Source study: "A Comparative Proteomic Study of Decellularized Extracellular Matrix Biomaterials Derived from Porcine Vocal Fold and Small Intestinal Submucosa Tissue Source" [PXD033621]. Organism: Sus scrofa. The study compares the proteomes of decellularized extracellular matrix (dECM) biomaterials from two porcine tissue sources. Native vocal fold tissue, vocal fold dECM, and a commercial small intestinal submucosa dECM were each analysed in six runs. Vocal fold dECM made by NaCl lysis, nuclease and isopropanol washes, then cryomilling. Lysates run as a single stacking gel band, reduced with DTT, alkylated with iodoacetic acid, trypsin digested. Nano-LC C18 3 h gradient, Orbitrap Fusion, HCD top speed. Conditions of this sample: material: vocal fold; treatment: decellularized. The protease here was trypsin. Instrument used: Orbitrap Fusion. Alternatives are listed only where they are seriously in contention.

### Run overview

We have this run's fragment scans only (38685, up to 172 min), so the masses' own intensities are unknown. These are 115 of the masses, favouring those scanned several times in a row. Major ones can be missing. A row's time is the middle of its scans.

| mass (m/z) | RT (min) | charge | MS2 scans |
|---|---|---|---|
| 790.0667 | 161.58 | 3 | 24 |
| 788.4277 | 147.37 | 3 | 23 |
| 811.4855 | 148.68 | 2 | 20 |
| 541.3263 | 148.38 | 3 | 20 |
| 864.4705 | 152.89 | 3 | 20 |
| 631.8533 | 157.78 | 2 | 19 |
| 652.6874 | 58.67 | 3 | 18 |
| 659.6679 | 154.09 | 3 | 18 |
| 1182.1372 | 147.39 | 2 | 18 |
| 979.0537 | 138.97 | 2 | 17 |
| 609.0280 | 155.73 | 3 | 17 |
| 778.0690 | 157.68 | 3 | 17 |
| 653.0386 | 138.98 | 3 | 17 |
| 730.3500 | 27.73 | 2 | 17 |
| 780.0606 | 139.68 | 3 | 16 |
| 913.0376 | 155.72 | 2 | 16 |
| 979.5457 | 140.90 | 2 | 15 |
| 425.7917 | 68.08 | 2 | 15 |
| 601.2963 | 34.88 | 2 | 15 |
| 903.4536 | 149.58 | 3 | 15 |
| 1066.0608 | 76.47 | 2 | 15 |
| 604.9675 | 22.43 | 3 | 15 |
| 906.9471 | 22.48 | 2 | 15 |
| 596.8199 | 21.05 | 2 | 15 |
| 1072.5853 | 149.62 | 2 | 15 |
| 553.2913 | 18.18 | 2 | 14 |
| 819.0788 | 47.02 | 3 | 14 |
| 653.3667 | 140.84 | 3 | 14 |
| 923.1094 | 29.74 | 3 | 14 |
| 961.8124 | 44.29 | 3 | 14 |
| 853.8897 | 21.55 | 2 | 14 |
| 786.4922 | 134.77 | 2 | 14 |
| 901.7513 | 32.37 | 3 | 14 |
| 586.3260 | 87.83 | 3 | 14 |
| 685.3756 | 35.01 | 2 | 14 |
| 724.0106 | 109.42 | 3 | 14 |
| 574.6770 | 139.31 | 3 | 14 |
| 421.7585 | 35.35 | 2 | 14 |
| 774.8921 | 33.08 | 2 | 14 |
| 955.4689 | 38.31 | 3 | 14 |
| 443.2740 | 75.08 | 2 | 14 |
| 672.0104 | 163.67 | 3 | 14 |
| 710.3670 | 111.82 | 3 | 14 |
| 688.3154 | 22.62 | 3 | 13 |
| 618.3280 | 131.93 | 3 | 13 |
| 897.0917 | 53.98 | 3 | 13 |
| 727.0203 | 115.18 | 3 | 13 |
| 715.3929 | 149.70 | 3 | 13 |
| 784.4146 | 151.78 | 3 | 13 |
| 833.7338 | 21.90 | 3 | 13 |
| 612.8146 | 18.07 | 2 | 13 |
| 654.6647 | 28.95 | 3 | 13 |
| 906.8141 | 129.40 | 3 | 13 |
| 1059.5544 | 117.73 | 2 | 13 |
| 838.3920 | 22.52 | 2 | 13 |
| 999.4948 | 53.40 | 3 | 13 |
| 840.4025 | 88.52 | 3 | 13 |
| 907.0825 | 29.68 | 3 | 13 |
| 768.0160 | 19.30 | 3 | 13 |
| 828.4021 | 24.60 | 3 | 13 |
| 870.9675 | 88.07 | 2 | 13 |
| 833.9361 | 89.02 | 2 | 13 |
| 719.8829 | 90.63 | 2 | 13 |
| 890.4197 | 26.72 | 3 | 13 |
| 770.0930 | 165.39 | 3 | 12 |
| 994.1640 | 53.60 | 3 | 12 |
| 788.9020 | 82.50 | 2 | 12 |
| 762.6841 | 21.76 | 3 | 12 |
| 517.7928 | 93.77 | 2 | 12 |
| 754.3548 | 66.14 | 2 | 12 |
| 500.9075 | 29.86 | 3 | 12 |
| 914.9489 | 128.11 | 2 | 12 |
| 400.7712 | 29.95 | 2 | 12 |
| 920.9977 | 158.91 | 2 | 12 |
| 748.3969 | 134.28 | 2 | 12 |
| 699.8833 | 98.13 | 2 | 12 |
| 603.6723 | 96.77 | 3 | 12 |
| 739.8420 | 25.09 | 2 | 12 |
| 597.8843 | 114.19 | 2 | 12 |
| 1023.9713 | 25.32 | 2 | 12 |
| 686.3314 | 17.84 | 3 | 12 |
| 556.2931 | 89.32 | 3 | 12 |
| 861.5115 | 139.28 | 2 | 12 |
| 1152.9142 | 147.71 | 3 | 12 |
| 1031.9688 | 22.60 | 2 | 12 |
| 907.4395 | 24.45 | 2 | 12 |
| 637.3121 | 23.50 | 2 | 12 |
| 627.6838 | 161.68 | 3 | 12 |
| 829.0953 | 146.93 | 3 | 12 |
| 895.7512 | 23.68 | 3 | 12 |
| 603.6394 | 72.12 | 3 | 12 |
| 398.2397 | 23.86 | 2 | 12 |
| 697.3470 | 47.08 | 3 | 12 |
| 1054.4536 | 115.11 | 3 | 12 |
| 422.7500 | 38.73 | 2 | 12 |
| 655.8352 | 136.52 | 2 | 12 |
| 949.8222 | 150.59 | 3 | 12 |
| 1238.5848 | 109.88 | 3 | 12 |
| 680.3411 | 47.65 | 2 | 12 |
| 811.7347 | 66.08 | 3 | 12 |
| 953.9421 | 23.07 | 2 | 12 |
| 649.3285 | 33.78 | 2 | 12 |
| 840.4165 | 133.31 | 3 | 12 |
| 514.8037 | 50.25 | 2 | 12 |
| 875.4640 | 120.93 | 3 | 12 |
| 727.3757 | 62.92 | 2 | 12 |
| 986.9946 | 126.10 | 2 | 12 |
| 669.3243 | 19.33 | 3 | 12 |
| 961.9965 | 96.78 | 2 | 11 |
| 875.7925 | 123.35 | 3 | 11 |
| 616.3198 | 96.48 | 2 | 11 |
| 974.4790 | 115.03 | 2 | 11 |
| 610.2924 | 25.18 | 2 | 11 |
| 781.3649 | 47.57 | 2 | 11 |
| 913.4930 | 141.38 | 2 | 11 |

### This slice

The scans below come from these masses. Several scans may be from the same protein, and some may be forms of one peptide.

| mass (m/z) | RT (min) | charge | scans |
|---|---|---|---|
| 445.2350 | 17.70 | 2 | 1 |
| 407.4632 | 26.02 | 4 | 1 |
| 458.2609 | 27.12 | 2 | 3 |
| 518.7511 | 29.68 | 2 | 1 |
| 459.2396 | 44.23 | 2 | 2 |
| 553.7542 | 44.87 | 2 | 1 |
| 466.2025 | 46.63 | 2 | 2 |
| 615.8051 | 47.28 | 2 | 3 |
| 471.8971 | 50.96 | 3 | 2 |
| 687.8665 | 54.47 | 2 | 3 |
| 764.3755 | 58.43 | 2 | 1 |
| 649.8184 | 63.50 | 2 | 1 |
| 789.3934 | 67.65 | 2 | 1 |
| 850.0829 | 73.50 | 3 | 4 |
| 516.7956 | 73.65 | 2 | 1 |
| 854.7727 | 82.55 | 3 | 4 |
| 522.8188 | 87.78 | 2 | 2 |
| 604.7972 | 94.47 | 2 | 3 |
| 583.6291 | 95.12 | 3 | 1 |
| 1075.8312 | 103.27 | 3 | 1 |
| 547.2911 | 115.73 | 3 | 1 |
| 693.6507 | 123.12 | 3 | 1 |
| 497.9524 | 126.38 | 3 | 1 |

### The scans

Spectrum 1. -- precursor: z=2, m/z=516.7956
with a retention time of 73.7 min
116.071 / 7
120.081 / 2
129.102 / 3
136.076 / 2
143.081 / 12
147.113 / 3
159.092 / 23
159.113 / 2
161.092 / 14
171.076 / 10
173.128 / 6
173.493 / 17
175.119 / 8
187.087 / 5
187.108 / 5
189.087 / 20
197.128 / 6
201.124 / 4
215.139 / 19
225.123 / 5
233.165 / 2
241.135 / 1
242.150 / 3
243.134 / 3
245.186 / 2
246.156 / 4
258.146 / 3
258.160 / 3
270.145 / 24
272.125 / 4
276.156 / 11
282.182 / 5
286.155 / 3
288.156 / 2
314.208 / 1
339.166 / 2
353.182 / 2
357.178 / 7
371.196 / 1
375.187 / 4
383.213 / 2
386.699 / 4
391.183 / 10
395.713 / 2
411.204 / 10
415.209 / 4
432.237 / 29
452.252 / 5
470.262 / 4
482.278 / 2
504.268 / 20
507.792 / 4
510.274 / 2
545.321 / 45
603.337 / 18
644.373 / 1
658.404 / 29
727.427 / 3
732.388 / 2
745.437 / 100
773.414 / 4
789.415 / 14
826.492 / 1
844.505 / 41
Plausible peptides:
1. STVSLIWAR (confidence 99%)
Fragment matches: 175.119 y1 +R | 246.156 y2 +A | 432.237 y3 +W | 545.321 y4 +I | 658.404 y5 +L | 745.437 y6 +S | 844.505 y7 +V | 189.087 b2 +ST | 288.156 b3 +V | 375.187 b4 +S | 415.209 y3-NH3 | 727.427 y6-H2O | 826.492 y7-H2O | 171.076 b2-H2O | 270.145 b3-H2O | 357.178 b4-H2O | 470.262 b5-H2O | 161.092 a2 | 507.792 precursor-H2O²⁺ | 159.113 internal-VS-CO | 173.128 internal-TV-CO | 187.108 internal-VS | 201.124 internal-TV | 314.208 internal-SLI | 159.092 imm W

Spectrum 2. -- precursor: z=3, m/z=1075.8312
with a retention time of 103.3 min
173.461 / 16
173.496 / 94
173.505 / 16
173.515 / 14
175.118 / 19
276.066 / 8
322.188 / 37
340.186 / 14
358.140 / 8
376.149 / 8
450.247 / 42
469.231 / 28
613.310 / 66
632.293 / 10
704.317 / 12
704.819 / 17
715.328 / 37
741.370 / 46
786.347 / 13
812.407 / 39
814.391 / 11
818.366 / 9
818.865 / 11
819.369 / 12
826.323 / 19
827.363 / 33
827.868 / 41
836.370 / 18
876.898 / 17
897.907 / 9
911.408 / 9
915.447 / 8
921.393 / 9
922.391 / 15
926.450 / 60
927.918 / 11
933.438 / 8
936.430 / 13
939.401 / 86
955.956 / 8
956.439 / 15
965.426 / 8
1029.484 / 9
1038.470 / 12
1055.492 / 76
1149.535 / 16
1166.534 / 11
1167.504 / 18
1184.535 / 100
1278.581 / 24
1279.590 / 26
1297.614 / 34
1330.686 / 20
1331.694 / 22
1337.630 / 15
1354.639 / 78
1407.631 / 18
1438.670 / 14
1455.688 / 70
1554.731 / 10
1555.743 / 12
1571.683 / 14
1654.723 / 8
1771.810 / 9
Plausible peptides:
1. C(+58.01)NTSPHQIPLEEYTVTGLEENAQYQFR (confidence 99%)
Fragment matches: 175.118 y1 +R | 322.188 y2 +F | 450.247 y3 +Q | 613.310 y4 +Y | 741.370 y5 +Q | 812.407 y6 +A | 926.450 y7 +N | 1055.492 y8 +E | 1184.535 y9 +E | 1297.614 y10 +L | 1354.639 y11 +G | 1455.688 y12 +T | 276.066 b2 +C(+58.01)N | 826.323 b7 | 939.401 b8 +I | 1149.535 b10 +PL | 1278.581 b11 +E | 1407.631 b12 +E | 704.317 b12²⁺ | 836.370 b14²⁺ +YT | 936.430 b16²⁺ +VT | 1038.470 y8-NH3 | 1166.534 y9-H2O | 1167.504 y9-NH3 | 1438.670 y12-NH3 | 921.393 b8-H2O | 1654.723 b14-NH3 | 827.363 b14-H2O²⁺ | 876.898 b15-H2O²⁺ | 927.918 b16-NH3²⁺ | 911.408 a8 | 340.186 internal-PLE | 469.231 internal-PLEE | 632.293 internal-PLEEY | 704.819 b12²⁺ iso1 | 827.868 b14-H2O²⁺ iso1 | 1279.590 b11 iso1

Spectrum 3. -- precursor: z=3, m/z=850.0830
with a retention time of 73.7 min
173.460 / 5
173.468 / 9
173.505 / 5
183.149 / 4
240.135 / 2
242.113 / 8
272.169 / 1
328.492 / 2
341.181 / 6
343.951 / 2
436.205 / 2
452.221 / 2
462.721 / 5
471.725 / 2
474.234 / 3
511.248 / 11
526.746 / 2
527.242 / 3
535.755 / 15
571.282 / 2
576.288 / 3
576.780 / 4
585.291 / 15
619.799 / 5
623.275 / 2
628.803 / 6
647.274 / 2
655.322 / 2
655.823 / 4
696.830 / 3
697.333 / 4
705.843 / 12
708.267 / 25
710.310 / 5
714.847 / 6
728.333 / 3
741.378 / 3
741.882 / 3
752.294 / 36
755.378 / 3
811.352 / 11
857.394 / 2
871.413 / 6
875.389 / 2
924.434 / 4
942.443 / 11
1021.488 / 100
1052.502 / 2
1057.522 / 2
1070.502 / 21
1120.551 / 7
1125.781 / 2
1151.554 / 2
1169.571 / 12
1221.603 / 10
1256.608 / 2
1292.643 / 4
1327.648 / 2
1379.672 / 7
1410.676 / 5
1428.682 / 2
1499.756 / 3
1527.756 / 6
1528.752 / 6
Plausible peptides:
1. ETSRPNWAQVSATVPITSC(+58.01)SVEK (confidence 99%)
Fragment matches: 623.275 y5 | 710.310 y6 +S | 811.352 y7 +T | 924.434 y8 +I | 462.721 y8²⁺ | 1021.488 y9 +P | 511.248 y9²⁺ | 1120.551 y10 +V | 1221.603 y11 +T | 1292.643 y12 +A | 1379.672 y13 +S | 474.234 b4 | 571.282 b5 +P | 871.413 b7 +NW | 436.205 b7²⁺ | 942.443 b8 +A | 471.725 b8²⁺ | 1070.502 b9 +Q | 535.755 b9²⁺ | 1169.571 b10 +V | 585.291 b10²⁺ | 1256.608 b11 +S | 628.803 b11²⁺ | 1327.648 b12 +A | 1428.682 b13 +T | 714.847 b13²⁺ | 1527.756 b14 +V | 1052.502 b9-H2O | 526.746 b9-H2O²⁺ | 527.242 b9-NH3²⁺ | 1151.554 b10-H2O | 576.288 b10-H2O²⁺ | 576.780 b10-NH3²⁺ | 619.799 b11-H2O²⁺ | 655.322 b12-H2O²⁺ | 1410.676 b13-H2O | 705.843 b13-H2O²⁺ | 755.378 b14-H2O²⁺ | 1499.756 a14 | 647.274 internal-PITSC(+58.01)S | 1528.752 b14 iso1

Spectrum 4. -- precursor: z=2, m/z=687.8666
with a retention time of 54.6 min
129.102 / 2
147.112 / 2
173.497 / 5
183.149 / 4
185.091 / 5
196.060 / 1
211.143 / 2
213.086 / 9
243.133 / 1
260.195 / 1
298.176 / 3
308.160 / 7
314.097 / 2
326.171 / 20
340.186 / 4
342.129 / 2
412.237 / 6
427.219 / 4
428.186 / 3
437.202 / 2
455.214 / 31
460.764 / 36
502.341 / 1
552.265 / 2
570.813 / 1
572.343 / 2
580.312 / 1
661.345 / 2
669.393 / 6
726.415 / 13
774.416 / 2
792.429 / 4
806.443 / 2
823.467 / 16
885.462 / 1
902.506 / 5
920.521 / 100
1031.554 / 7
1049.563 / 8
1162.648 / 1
Plausible peptides:
1. DPIEPPGPPTNLK (confidence 99%)
Fragment matches: 147.112 y1 +K | 260.195 y2 +L | 572.343 y5 +PTN | 669.393 y6 +P | 726.415 y7 +G | 823.467 y8 +P | 412.237 y8²⁺ | 920.521 y9 +P | 460.764 y9²⁺ | 1049.563 y10 +E | 1162.648 y11 +I | 213.086 b2 +DP | 326.171 b3 +I | 455.214 b4 +E | 552.265 b5 +P | 129.102 y1-H2O | 806.443 y8-NH3 | 902.506 y9-H2O | 1031.554 y10-H2O | 308.160 b3-H2O | 437.202 b4-H2O | 185.091 a2 | 298.176 a3 | 427.219 a4 | 183.149 internal-PI-CO | 211.143 internal-PI | 243.133 internal-IE | 340.186 internal-PIE

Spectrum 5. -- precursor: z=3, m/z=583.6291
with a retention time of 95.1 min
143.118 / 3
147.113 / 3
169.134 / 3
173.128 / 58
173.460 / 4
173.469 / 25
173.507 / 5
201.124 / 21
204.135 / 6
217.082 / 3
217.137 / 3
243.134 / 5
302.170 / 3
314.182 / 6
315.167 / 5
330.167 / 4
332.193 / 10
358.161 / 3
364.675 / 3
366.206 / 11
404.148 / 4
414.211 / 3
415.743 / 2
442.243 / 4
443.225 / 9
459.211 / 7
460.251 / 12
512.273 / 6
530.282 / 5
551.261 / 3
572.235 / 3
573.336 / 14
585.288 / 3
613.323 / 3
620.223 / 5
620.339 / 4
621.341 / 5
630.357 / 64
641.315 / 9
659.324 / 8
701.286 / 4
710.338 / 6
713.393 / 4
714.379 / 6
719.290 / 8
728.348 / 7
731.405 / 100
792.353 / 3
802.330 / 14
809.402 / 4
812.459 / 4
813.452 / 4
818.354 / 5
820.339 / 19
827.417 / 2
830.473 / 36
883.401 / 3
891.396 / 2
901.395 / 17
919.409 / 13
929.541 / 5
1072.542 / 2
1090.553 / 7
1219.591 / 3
Plausible peptides:
1. TVTDLEC(+58.01)VVTGLQQGK (confidence 99%)
Fragment matches: 147.113 y1 +K | 204.135 y2 +G | 332.193 y3 +Q | 460.251 y4 +Q | 573.336 y5 +L | 630.357 y6 +G | 731.405 y7 +T | 366.206 y7²⁺ | 830.473 y8 +V | 415.743 y8²⁺ | 929.541 y9 +V | 1090.553 y10 +C(+58.01) | 1219.591 y11 +E | 201.124 b2 +TV | 302.170 b3 +T | 530.282 b5 +DL | 659.324 b6 +E | 820.339 b7 +C(+58.01) | 919.409 b8 +V | 314.182 y3-H2O | 315.167 y3-NH3 | 442.243 y4-H2O | 443.225 y4-NH3 | 713.393 y7-H2O | 714.379 y7-NH3 | 812.459 y8-H2O | 813.452 y8-NH3 | 1072.542 y10-H2O | 512.273 b5-H2O | 641.315 b6-H2O | 802.330 b7-H2O | 901.395 b8-H2O | 173.128 a2 | 217.082 internal-TD | 243.134 internal-LE | 330.167 internal-TDL | 358.161 internal-DLE | 404.148 internal-LEC(+58.01) | 459.211 internal-TDLE

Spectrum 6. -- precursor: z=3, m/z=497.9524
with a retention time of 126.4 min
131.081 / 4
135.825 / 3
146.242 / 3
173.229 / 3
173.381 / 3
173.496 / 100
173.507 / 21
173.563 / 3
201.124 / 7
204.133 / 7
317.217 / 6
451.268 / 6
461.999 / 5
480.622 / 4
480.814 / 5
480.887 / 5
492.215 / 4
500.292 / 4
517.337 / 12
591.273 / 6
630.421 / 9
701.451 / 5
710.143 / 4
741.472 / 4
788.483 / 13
Plausible peptides:
1. AGDTFVLSAISILGK (confidence 99%)
Fragment matches: 204.133 y2 +GK | 317.217 y3 +L | 517.337 y5 +SI | 630.421 y6 +I | 701.451 y7 +A | 788.483 y8 +S | 492.215 b5 | 591.273 b6 +V

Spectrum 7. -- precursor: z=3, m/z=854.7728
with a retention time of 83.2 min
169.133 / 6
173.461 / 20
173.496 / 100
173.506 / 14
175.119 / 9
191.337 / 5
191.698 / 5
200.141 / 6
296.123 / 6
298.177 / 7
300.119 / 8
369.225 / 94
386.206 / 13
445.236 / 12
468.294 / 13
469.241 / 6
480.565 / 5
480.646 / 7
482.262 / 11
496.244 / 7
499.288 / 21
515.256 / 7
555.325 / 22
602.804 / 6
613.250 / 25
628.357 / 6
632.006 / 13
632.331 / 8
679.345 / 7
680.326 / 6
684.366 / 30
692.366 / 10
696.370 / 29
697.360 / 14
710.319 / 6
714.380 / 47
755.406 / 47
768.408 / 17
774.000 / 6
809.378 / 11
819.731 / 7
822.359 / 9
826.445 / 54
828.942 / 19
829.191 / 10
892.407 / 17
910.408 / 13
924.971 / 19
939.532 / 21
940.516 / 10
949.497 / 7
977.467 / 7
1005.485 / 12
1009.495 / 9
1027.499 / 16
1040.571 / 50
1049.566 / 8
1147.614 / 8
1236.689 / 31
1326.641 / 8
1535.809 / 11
Plausible peptides:
1. TAVNISQPSEPSDPVTIAAESVPPR (confidence 99%)
Fragment matches: 175.119 y1 +R | 369.225 y3 +PP | 468.294 y4 +V | 555.325 y5 +S | 684.366 y6 +E | 755.406 y7 +A | 826.445 y8 +A | 939.532 y9 +I | 1040.571 y10 +T | 1236.689 y12 +PV | 1535.809 y15 +PSD | 768.408 y15²⁺ | 924.971 y18²⁺ +PSE | 386.206 b4 | 499.288 b5 +I | 714.380 b7 +SQ | 1027.499 b10 +PSE | 482.262 b5-NH3 | 696.370 b7-H2O | 697.360 b7-NH3 | 1009.495 b10-H2O | 298.177 internal-PVT | 300.119 internal-PSD | 496.244 internal-PSDPV | 613.250 internal-PSEPSD

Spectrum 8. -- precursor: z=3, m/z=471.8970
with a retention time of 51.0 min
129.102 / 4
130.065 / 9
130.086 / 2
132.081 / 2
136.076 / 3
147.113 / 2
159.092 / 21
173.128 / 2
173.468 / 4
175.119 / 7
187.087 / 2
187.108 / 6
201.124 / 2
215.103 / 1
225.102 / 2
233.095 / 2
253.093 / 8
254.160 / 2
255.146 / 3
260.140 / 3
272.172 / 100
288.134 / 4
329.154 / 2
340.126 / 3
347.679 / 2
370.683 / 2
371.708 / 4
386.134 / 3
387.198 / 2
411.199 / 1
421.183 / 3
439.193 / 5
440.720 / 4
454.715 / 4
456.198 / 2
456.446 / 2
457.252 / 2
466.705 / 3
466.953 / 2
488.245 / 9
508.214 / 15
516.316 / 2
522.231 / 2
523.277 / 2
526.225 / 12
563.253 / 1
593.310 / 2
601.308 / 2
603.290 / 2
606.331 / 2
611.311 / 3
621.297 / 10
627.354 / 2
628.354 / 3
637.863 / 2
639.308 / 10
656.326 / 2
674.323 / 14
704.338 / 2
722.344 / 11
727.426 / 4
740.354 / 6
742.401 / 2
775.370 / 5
Plausible peptides:
1. HDSVSLTWTDPR (confidence 99%)
Fragment matches: 175.119 y1 +R | 272.172 y2 +P | 387.198 y3 +D | 488.245 y4 +T | 674.323 y5 +W | 775.370 y6 +T | 253.093 b2 +HD | 340.126 b3 +S | 439.193 b4 +V | 526.225 b5 +S | 639.308 b6 +L | 740.354 b7 +T | 370.683 b7²⁺ | 254.160 y2-H2O | 255.146 y2-NH3 | 329.154 y5-NH3²⁺ | 421.183 b4-H2O | 508.214 b5-H2O | 621.297 b6-H2O | 722.344 b7-H2O | 454.715 b8-H2O²⁺ | 225.102 a2 | 411.199 a4 | 611.311 a6 | 173.128 internal-SL-CO | 187.108 internal-SV | 201.124 internal-SL | 260.140 internal-TW-CO | 288.134 internal-TW | 159.092 imm W

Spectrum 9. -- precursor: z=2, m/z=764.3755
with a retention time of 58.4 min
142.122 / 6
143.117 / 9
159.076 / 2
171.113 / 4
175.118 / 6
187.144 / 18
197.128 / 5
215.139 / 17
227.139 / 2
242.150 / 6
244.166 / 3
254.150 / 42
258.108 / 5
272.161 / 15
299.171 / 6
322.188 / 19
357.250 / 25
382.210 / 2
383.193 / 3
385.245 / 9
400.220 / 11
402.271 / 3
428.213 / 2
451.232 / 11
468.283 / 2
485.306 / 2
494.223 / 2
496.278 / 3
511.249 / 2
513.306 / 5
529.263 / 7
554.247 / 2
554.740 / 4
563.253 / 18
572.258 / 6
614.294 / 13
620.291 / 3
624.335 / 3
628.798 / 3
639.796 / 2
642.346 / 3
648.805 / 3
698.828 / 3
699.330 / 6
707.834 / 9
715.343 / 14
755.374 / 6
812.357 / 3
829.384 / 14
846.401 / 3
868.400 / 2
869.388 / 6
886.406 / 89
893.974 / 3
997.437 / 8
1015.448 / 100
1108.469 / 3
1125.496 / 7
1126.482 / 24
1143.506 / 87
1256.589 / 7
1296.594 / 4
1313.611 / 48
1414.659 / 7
Plausible peptides:
1. ITGLQEGNTYEFR (confidence 99%)
Fragment matches: 175.118 y1 +R | 322.188 y2 +F | 451.232 y3 +E | 614.294 y4 +Y | 715.343 y5 +T | 829.384 y6 +N | 886.406 y7 +G | 1015.448 y8 +E | 1143.506 y9 +Q | 572.258 y9²⁺ | 1256.589 y10 +L | 628.798 y10²⁺ | 1313.611 y11 +G | 1414.659 y12 +T | 707.834 y12²⁺ | 215.139 b2 +IT | 272.161 b3 +G | 385.245 b4 +L | 513.306 b5 +Q | 642.346 b6 +E | 812.357 y6-NH3 | 868.400 y7-H2O | 997.437 y8-H2O | 1125.496 y9-H2O | 1126.482 y9-NH3 | 563.253 y9-H2O²⁺ | 620.291 y10-NH3²⁺ | 1296.594 y11-NH3 | 698.828 y12-H2O²⁺ | 197.128 b2-H2O | 254.150 b3-H2O | 496.278 b5-NH3 | 624.335 b6-H2O | 187.144 a2 | 244.166 a3 | 357.250 a4 | 485.306 a5 | 755.374 precursor-H2O²⁺ | 143.117 internal-GL-CO | 159.076 internal-TG | 171.113 internal-GL | 242.150 internal-LQ | 258.108 internal-QE | 299.171 internal-GLQ | 400.220 internal-TGLQ | 428.213 internal-GLQE

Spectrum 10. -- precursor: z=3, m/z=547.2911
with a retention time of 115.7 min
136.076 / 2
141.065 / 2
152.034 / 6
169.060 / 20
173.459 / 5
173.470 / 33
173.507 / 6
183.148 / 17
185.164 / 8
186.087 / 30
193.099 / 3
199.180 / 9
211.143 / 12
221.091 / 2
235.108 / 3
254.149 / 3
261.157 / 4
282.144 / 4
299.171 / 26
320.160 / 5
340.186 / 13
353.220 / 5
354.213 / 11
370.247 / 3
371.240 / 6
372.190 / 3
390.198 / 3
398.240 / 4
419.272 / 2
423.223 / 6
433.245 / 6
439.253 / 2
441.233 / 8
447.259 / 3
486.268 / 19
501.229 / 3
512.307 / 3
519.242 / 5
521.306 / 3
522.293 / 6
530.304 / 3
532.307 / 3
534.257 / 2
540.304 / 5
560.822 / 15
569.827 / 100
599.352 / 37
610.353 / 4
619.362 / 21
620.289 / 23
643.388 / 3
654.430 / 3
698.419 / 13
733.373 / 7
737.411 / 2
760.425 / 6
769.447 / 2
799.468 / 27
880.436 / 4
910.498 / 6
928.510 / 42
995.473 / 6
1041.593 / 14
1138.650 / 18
Plausible peptides:
1. IIGYVVDFLTEENK (confidence 90%)
Fragment matches: 261.157 y2 +NK | 390.198 y3 +E | 519.242 y4 +E | 620.289 y5 +T | 733.373 y6 +L | 880.436 y7 +F | 995.473 y8 +D | 447.259 b4 | 760.425 b7 +VVD | 372.190 y3-H2O | 501.229 y4-H2O | 199.180 a2 | 136.076 imm Y

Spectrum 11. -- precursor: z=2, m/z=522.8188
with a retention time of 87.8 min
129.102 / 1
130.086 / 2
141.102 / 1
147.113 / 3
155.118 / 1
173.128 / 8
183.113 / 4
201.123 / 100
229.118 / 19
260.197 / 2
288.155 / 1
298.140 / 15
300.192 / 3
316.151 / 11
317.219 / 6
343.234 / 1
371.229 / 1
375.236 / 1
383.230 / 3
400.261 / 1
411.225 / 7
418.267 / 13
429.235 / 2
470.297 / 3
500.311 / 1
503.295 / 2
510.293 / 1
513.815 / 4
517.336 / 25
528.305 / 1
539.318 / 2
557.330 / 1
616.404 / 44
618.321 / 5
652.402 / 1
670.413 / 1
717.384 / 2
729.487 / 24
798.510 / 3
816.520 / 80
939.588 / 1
Plausible peptides:
1. DLSLVVTGLK (confidence 99%)
Fragment matches: 147.113 y1 +K | 260.197 y2 +L | 317.219 y3 +G | 418.267 y4 +T | 517.336 y5 +V | 616.404 y6 +V | 729.487 y7 +L | 816.520 y8 +S | 229.118 b2 +DL | 316.151 b3 +S | 429.235 b4 +L | 528.305 b5 +V | 129.102 y1-H2O | 130.086 y1-NH3 | 300.192 y3-NH3 | 500.311 y5-NH3 | 798.510 y8-H2O | 298.140 b3-H2O | 411.225 b4-H2O | 510.293 b5-H2O | 201.123 a2 | 288.155 a3 | 513.815 precursor-H2O²⁺ | 371.229 internal-VTGL

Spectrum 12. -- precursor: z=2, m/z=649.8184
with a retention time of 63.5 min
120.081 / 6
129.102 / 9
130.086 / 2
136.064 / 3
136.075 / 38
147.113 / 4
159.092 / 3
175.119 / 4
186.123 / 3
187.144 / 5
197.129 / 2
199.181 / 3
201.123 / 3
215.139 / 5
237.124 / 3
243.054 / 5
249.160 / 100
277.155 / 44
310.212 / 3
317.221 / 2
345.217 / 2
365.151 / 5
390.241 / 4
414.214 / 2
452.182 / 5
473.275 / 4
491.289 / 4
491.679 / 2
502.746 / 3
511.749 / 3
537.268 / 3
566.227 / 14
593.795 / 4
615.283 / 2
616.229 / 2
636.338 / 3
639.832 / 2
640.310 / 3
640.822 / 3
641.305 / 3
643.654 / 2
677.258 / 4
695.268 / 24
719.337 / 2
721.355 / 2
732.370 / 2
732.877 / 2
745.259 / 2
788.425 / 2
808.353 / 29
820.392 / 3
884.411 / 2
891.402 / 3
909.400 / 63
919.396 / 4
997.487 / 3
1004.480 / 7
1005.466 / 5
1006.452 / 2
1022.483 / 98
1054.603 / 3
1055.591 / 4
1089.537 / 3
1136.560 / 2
Plausible peptides:
1. YILTLENSC(+58.01)GK (confidence 99%)
Fragment matches: 147.113 y1 +K | 365.151 y3 +C(+58.01)G | 452.182 y4 +S | 566.227 y5 +N | 695.268 y6 +E | 808.353 y7 +L | 909.400 y8 +T | 1022.483 y9 +L | 511.749 y9²⁺ | 277.155 b2 +YI | 390.241 b3 +L | 491.289 b4 +T | 129.102 y1-H2O | 130.086 y1-NH3 | 186.123 y2-H2O | 677.258 y6-H2O | 891.402 y8-H2O | 1004.480 y9-H2O | 1005.466 y9-NH3 | 502.746 y9-H2O²⁺ | 473.275 b4-H2O | 249.160 a2 | 640.822 precursor-H2O²⁺ | 641.305 precursor-NH3²⁺ | 187.144 internal-LT-CO | 197.129 internal-LT-H2O | 215.139 internal-LT | 136.075 imm Y

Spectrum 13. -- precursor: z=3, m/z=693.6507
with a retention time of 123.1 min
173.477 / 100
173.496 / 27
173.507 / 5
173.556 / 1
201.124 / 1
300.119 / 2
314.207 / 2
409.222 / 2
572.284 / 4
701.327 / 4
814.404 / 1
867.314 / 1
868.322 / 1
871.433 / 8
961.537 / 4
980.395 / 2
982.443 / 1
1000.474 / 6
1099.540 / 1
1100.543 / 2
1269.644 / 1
Plausible peptides:
1. STEYPC(+58.01)AGLVEGLEYSFR (confidence 99%)
Fragment matches: 409.222 y3 +SFR | 572.284 y4 +Y | 701.327 y5 +E | 814.404 y6 +L | 871.433 y7 +G | 1000.474 y8 +E | 1099.540 y9 +V | 1269.644 y11 +GL | 867.314 b8 | 980.395 b9 +L | 300.119 b3-H2O | 1100.543 y9 iso1

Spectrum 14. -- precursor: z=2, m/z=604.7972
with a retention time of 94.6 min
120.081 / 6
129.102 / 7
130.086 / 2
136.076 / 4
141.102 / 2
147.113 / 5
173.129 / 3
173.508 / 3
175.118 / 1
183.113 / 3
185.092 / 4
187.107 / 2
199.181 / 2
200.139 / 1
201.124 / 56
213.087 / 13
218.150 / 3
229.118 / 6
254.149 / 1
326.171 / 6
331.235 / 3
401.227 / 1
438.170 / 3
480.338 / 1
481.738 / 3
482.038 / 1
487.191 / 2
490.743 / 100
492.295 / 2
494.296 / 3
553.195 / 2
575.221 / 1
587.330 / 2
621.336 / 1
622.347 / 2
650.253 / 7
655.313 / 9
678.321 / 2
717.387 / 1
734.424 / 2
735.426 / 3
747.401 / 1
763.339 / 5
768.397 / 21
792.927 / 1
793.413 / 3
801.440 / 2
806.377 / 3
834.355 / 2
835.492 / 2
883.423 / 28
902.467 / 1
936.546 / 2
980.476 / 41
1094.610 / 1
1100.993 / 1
Plausible peptides:
1. DIPDLC(+58.01)YLAK (confidence 99%)
Fragment matches: 147.113 y1 +K | 218.150 y2 +A | 331.235 y3 +L | 494.296 y4 +Y | 655.313 y5 +C(+58.01) | 768.397 y6 +L | 883.423 y7 +D | 980.476 y8 +P | 490.743 y8²⁺ | 229.118 b2 +DI | 326.171 b3 +P | 129.102 y1-H2O | 130.086 y1-NH3 | 200.139 y2-H2O | 481.738 y8-H2O²⁺ | 201.124 a2 | 185.092 internal-PD-CO | 213.087 internal-PD | 438.170 internal-LC(+58.01)Y | 553.195 internal-DLC(+58.01)Y | 650.253 internal-PDLC(+58.01)Y | 136.076 imm Y

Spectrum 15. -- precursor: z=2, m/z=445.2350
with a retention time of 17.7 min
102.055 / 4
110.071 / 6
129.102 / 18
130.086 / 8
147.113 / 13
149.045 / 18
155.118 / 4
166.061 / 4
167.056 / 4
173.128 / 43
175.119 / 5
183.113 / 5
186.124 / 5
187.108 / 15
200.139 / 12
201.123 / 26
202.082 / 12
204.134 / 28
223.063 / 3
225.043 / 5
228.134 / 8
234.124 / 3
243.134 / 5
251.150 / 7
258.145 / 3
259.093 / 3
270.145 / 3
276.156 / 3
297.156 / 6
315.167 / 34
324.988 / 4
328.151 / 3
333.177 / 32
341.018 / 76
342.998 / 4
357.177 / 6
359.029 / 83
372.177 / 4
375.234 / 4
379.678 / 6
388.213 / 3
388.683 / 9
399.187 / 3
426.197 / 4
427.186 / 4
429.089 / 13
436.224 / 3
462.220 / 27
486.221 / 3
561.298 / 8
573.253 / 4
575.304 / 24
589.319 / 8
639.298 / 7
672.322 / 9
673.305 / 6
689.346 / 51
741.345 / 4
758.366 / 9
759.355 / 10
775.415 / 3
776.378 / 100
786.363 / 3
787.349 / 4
Plausible peptides:
1. ISNLEEGK (confidence 99%)
Fragment matches: 147.113 y1 +K | 204.134 y2 +G | 333.177 y3 +E | 462.220 y4 +E | 575.304 y5 +L | 689.346 y6 +N | 776.378 y7 +S | 201.123 b2 +IS | 315.167 b3 +N | 129.102 y1-H2O | 130.086 y1-NH3 | 186.124 y2-H2O | 187.108 y2-NH3 | 672.322 y6-NH3 | 758.366 y7-H2O | 759.355 y7-NH3 | 183.113 b2-H2O | 297.156 b3-H2O | 173.128 a2 | 200.139 internal-NL-CO | 202.082 internal-SN | 228.134 internal-NL | 243.134 internal-LE | 259.093 internal-EE | 357.177 internal-NLE | 372.177 internal-LEE | 486.221 internal-NLEE | 102.055 imm E

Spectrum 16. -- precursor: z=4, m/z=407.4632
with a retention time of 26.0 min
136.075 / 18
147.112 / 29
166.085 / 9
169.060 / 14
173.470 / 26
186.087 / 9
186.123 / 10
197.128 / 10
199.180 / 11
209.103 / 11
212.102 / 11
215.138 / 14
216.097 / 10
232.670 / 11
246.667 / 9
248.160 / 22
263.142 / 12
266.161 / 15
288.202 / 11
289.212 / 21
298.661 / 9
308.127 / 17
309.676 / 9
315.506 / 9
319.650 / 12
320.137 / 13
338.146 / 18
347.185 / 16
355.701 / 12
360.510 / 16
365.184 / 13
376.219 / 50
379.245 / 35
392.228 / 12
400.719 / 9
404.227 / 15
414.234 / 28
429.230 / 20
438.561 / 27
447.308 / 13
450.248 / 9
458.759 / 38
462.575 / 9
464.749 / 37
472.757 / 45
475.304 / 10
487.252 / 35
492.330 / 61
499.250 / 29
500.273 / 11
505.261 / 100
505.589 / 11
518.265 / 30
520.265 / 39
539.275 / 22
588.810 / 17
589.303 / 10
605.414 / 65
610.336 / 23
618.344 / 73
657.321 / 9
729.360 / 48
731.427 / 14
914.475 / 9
Plausible peptides:
1. IEAHVYGKPNPIC(+58.01)K (confidence 99%)
Fragment matches: 147.112 y1 +K | 308.127 y2 +C(+58.01) | 518.265 y4 +PI | 729.360 y6 +PN | 365.184 y6²⁺ | 429.230 y7²⁺ +K | 914.475 y8 +G | 539.275 y9²⁺ +Y | 588.810 y10²⁺ +V | 438.561 y11³⁺ +H | 215.138 a2 | 320.137 internal-EAH-H2O | 338.146 internal-EAH | 136.075 imm Y
Further peaks fit a co-eluting peptide: KHILIIEGATK, charge 3, m/z 408.26; its peaks: 248.160 y2 | 266.161 b2 | 376.219 y4 | 379.245 b3 | 492.330 b4 | 505.261 y5 | 605.414 b5 | 618.344 y6 | 731.427 y7

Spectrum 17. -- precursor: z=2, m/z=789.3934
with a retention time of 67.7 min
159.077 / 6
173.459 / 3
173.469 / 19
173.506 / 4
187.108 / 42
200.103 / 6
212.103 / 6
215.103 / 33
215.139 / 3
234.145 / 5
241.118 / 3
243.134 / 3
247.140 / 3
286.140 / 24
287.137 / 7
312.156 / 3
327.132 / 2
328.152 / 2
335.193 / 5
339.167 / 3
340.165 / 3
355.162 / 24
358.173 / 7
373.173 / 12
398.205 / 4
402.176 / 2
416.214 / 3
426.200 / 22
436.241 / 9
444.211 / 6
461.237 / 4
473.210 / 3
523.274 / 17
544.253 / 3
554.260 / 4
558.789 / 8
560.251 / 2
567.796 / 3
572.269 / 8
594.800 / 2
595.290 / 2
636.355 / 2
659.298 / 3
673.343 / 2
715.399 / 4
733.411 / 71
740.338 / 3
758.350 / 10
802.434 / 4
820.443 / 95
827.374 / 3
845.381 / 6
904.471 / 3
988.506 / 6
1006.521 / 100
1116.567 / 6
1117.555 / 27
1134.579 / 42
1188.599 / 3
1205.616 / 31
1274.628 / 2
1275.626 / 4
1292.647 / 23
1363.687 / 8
Plausible peptides:
1. DVASAQWSPLSTTSK (confidence 99%)
Fragment matches: 234.145 y2 +SK | 335.193 y3 +T | 436.241 y4 +T | 523.274 y5 +S | 636.355 y6 +L | 733.411 y7 +P | 820.443 y8 +S | 1006.521 y9 +W | 1134.579 y10 +Q | 567.796 y10²⁺ | 1205.616 y11 +A | 1292.647 y12 +S | 1363.687 y13 +A | 215.103 b2 +DV | 286.140 b3 +A | 373.173 b4 +S | 444.211 b5 +A | 572.269 b6 +Q | 758.350 b7 +W | 845.381 b8 +S | 715.399 y7-H2O | 802.434 y8-H2O | 988.506 y9-H2O | 1116.567 y10-H2O | 1117.555 y10-NH3 | 558.789 y10-H2O²⁺ | 1188.599 y11-NH3 | 594.800 y11-NH3²⁺ | 1275.626 y12-NH3 | 673.343 y13-H2O²⁺ | 355.162 b4-H2O | 426.200 b5-H2O | 554.260 b6-H2O | 740.338 b7-H2O | 827.374 b8-H2O | 187.108 a2 | 416.214 a5 | 159.077 internal-AS | 200.103 internal-AQ | 287.137 internal-SAQ | 358.173 internal-ASAQ | 402.176 internal-QWS

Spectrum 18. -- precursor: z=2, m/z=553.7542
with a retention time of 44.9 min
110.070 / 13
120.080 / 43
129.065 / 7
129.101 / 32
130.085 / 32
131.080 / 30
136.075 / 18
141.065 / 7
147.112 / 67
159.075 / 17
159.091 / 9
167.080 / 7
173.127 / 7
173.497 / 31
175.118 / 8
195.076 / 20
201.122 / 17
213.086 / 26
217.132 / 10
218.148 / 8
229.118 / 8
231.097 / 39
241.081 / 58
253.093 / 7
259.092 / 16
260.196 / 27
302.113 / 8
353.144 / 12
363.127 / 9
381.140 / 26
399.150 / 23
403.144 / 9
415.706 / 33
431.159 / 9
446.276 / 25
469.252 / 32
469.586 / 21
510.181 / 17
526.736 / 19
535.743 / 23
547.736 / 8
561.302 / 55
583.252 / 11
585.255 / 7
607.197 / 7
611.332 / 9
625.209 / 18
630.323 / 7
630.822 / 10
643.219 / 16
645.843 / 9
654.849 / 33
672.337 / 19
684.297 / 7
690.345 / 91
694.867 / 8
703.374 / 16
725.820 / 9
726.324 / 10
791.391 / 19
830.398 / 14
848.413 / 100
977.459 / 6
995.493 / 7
Plausible peptides:
1. EEGTEDWIK (confidence 99%)
Fragment matches: 147.112 y1 +K | 260.196 y2 +I | 446.276 y3 +W | 561.302 y4 +D | 690.345 y5 +E | 791.391 y6 +T | 848.413 y7 +G | 977.459 y8 +E | 259.092 b2 +EE | 129.101 y1-H2O | 130.085 y1-NH3 | 672.337 y5-H2O | 830.398 y7-H2O | 415.706 y7-H2O²⁺ | 241.081 b2-H2O | 399.150 b4-H2O | 643.219 b6-H2O | 231.097 a2 | 131.080 internal-GT-CO | 141.065 internal-GT-H2O | 159.075 internal-GT | 302.113 internal-DW | 403.144 internal-GTED | 159.091 imm W

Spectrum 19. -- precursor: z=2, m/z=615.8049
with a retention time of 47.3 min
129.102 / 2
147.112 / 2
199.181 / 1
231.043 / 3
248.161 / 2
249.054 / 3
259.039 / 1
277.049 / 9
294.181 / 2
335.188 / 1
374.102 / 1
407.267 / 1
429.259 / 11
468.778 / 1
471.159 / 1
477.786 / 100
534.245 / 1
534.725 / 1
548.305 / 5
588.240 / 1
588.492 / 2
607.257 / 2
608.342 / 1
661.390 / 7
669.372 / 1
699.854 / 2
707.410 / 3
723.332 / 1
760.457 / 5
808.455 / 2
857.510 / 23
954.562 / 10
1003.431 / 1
Plausible peptides:
1. C(+58.01)DPPVISNVTK (confidence 99%)
Fragment matches: 147.112 y1 +K | 248.161 y2 +T | 548.305 y5 +SNV | 661.390 y6 +I | 760.457 y7 +V | 857.510 y8 +P | 429.259 y8²⁺ | 954.562 y9 +P | 477.786 y9²⁺ | 277.049 b2 +C(+58.01)D | 374.102 b3 +P | 471.159 b4 +P | 129.102 y1-H2O | 468.778 y9-H2O²⁺ | 259.039 b2-H2O | 249.054 a2 | 294.181 internal-PPV | 407.267 internal-PPVI | 608.342 internal-PPVISN

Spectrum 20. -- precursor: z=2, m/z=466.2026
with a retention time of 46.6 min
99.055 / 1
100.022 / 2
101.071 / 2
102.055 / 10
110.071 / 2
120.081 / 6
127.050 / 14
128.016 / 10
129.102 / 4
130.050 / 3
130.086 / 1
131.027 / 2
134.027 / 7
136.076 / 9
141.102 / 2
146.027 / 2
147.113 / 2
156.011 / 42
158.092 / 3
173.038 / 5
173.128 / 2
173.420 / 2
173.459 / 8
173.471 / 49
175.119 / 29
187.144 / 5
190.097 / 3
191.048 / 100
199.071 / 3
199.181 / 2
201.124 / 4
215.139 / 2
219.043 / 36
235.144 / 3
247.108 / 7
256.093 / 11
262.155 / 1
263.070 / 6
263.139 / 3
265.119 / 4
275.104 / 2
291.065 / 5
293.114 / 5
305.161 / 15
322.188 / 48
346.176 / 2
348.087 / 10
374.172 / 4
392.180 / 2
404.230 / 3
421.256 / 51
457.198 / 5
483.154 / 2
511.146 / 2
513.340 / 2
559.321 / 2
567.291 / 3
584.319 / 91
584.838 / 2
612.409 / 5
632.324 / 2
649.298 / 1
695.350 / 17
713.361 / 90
Plausible peptides:
1. GC(+58.01)EYVFR (confidence 99%)
Fragment matches: 175.119 y1 +R | 322.188 y2 +F | 421.256 y3 +V | 584.319 y4 +Y | 713.361 y5 +E | 219.043 b2 +GC(+58.01) | 348.087 b3 +E | 511.146 b4 +Y | 158.092 y1-NH3 | 305.161 y2-NH3 | 404.230 y3-NH3 | 567.291 y4-NH3 | 695.350 y5-H2O | 191.048 a2 | 483.154 a4 | 457.198 precursor-H2O²⁺ | 235.144 internal-YV-CO | 263.070 internal-C(+58.01)E-CO | 263.139 internal-YV | 265.119 internal-EY-CO | 275.104 internal-EY-H2O | 291.065 internal-C(+58.01)E | 293.114 internal-EY | 374.172 internal-EYV-H2O | 392.180 internal-EYV | 102.055 imm E | 120.081 imm F | 136.076 imm Y

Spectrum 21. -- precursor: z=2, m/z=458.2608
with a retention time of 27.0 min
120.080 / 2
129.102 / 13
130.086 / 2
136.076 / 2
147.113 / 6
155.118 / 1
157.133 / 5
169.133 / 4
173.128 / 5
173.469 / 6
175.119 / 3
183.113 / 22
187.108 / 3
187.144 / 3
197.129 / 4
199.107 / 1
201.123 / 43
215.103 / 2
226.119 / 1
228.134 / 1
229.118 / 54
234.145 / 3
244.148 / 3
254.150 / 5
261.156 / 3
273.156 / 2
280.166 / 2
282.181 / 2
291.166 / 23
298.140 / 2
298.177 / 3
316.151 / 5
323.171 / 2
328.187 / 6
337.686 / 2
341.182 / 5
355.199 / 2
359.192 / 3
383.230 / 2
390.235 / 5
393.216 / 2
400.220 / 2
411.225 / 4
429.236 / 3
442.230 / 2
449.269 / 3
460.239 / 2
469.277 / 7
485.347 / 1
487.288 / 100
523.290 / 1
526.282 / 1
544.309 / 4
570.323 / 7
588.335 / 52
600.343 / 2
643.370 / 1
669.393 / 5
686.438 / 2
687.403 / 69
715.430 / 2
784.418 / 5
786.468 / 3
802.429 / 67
Plausible peptides:
1. IDVTPVGSK (confidence 99%)
Fragment matches: 147.113 y1 +K | 234.145 y2 +S | 291.166 y3 +G | 390.235 y4 +V | 487.288 y5 +P | 244.148 y5²⁺ | 588.335 y6 +T | 687.403 y7 +V | 802.429 y8 +D | 229.118 b2 +ID | 328.187 b3 +V | 429.236 b4 +T | 526.282 b5 +P | 129.102 y1-H2O | 130.086 y1-NH3 | 273.156 y3-H2O | 187.108 y4-NH3²⁺ | 469.277 y5-H2O | 570.323 y6-H2O | 669.393 y7-H2O | 784.418 y8-H2O | 411.225 b4-H2O | 201.123 a2 | 169.133 internal-PV-CO | 197.129 internal-PV | 199.107 internal-TP | 215.103 internal-DV | 254.150 internal-PVG | 280.166 internal-VTP-H2O | 298.140 internal-DVT-H2O | 298.177 internal-VTP | 316.151 internal-DVT | 341.182 internal-PVGS | 355.199 internal-TPVG

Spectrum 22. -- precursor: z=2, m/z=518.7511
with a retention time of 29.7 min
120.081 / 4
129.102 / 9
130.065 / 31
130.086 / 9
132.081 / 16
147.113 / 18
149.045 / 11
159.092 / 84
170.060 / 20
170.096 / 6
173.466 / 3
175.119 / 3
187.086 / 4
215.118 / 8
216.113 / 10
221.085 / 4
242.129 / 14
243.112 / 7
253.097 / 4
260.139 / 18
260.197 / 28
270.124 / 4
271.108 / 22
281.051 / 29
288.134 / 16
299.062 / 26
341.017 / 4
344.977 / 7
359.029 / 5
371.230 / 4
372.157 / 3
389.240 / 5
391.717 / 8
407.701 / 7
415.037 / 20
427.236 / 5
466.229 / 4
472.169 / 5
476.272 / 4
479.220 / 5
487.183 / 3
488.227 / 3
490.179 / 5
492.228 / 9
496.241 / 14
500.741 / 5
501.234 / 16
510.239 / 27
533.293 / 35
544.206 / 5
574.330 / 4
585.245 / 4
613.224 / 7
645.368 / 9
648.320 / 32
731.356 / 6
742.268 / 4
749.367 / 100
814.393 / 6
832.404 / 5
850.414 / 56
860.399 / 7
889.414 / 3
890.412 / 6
Plausible peptides:
1. WTTDGSEIK (confidence 99%)
Fragment matches: 147.113 y1 +K | 260.197 y2 +I | 389.240 y3 +E | 476.272 y4 +S | 533.293 y5 +G | 648.320 y6 +D | 749.367 y7 +T | 850.414 y8 +T | 288.134 b2 +WT | 129.102 y1-H2O | 130.086 y1-NH3 | 371.230 y3-H2O | 731.356 y7-H2O | 832.404 y8-H2O | 270.124 b2-H2O | 260.139 a2 | 510.239 precursor-NH3²⁺ | 159.092 imm W

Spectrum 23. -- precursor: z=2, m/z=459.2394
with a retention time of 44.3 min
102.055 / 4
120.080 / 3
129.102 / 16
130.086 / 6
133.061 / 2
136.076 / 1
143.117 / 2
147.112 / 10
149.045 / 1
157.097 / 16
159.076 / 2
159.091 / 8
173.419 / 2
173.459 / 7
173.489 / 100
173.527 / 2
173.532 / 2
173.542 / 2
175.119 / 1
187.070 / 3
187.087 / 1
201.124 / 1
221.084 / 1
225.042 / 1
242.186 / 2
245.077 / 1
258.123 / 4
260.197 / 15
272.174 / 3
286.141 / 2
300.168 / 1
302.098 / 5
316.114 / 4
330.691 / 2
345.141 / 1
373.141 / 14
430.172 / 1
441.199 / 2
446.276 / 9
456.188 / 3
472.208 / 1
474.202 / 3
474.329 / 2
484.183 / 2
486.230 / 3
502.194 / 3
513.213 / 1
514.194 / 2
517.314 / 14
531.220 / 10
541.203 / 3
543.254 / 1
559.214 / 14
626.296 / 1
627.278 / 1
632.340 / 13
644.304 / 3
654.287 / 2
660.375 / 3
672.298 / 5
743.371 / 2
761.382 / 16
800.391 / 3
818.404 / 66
Plausible peptides:
1. VGEDAWIK (confidence 99%)
Fragment matches: 147.112 y1 +K | 260.197 y2 +I | 446.276 y3 +W | 517.314 y4 +A | 632.340 y5 +D | 761.382 y6 +E | 818.404 y7 +G | 157.097 b2 +VG | 286.141 b3 +E | 472.208 b5 +DA | 130.086 y1-NH3 | 242.186 y2-H2O | 743.371 y6-H2O | 800.391 y7-H2O | 129.102 a2 | 159.076 internal-GE-CO | 187.070 internal-GE | 245.077 internal-ED | 258.123 internal-AW | 302.098 internal-GED | 316.114 internal-EDA | 502.194 internal-EDAW | 102.055 imm E | 159.091 imm W

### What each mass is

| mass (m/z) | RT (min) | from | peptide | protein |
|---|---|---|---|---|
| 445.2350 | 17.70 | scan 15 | ISNLEEGK | Titin (A0A480SN35) |
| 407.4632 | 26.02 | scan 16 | IEAHVYGKPNPIC(+58.01)K | Titin (A0A480SN35) |
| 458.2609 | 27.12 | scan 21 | IDVTPVGSK | Titin (A0A480SN35) |
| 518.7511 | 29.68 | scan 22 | WTTDGSEIK | Titin (A0A480SN35) |
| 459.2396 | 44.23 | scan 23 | VGEDAWIK | Titin (A0A480SN35) |
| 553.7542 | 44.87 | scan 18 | EEGTEDWIK | Titin (A0A480SN35) |
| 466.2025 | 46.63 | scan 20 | GC(+58.01)EYVFR | Titin (A0A480SN35) |
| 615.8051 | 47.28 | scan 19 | C(+58.01)DPPVISNVTK | Titin (A0A480SN35) |
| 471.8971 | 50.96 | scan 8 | HDSVSLTWTDPR | Titin (A0A480SN35) |
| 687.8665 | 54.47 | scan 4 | DPIEPPGPPTNLK | Titin (A0A480SN35) |
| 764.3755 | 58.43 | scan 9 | ITGLQEGNTYEFR | Titin (A0A480SN35) |
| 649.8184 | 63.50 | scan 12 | YILTLENSC(+58.01)GK | Titin (A0A480SN35) |
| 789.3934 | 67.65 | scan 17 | DVASAQWSPLSTTSK | Titin (A0A480SN35) |
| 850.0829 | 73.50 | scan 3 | ETSRPNWAQVSATVPITSC(+58.01)SVEK | Titin (A0A480SN35) |
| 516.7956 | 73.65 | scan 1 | STVSLIWAR | Titin (A0A480SN35) |
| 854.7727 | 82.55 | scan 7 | TAVNISQPSEPSDPVTIAAESVPPR | Titin (A0A480SN35) |
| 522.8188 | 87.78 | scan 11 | DLSLVVTGLK | Titin (A0A480SN35) |
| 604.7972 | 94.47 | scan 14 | DIPDLC(+58.01)YLAK | Titin (A0A480SN35) |
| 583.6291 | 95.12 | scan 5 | TVTDLEC(+58.01)VVTGLQQGK | Titin (A0A480SN35) |
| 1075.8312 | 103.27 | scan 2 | C(+58.01)NTSPHQIPLEEYTVTGLEENAQYQFR | Titin (A0A480SN35) |
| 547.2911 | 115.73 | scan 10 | IIGYVVDFLTEENK | Titin (A0A480SN35) |
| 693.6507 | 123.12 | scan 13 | STEYPC(+58.01)AGLVEGLEYSFR | Titin (A0A480SN35) |
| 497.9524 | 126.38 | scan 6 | AGDTFVLSAISILGK | Titin (A0A480SN35) |

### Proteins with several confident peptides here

- Scans 1, 2, 3, 4, 5, 6, 7, 8, 9, 10, 11, 12, 13, 14, 15, 16, 17, 18, 19, 20, 21, 22 and 23: 23 peptides of Titin (A0A480SN35). These scans cover residues 12040-12048, 12125-12139, 12225-12233, 12236-12251, 12319-12327, 12446-12452, 13267-13279, 13630-13639, 13693-13706, 13923-13940, 13979-13987, 14014-14040, 14045-14069, 14204-14226, 14266-14276, 14539-14549, 14622-14629, 14690-14703, 14761-14770, 14964-14975, 15167-15181, 15408-15420 and 15489-15496 of its 28113 residues.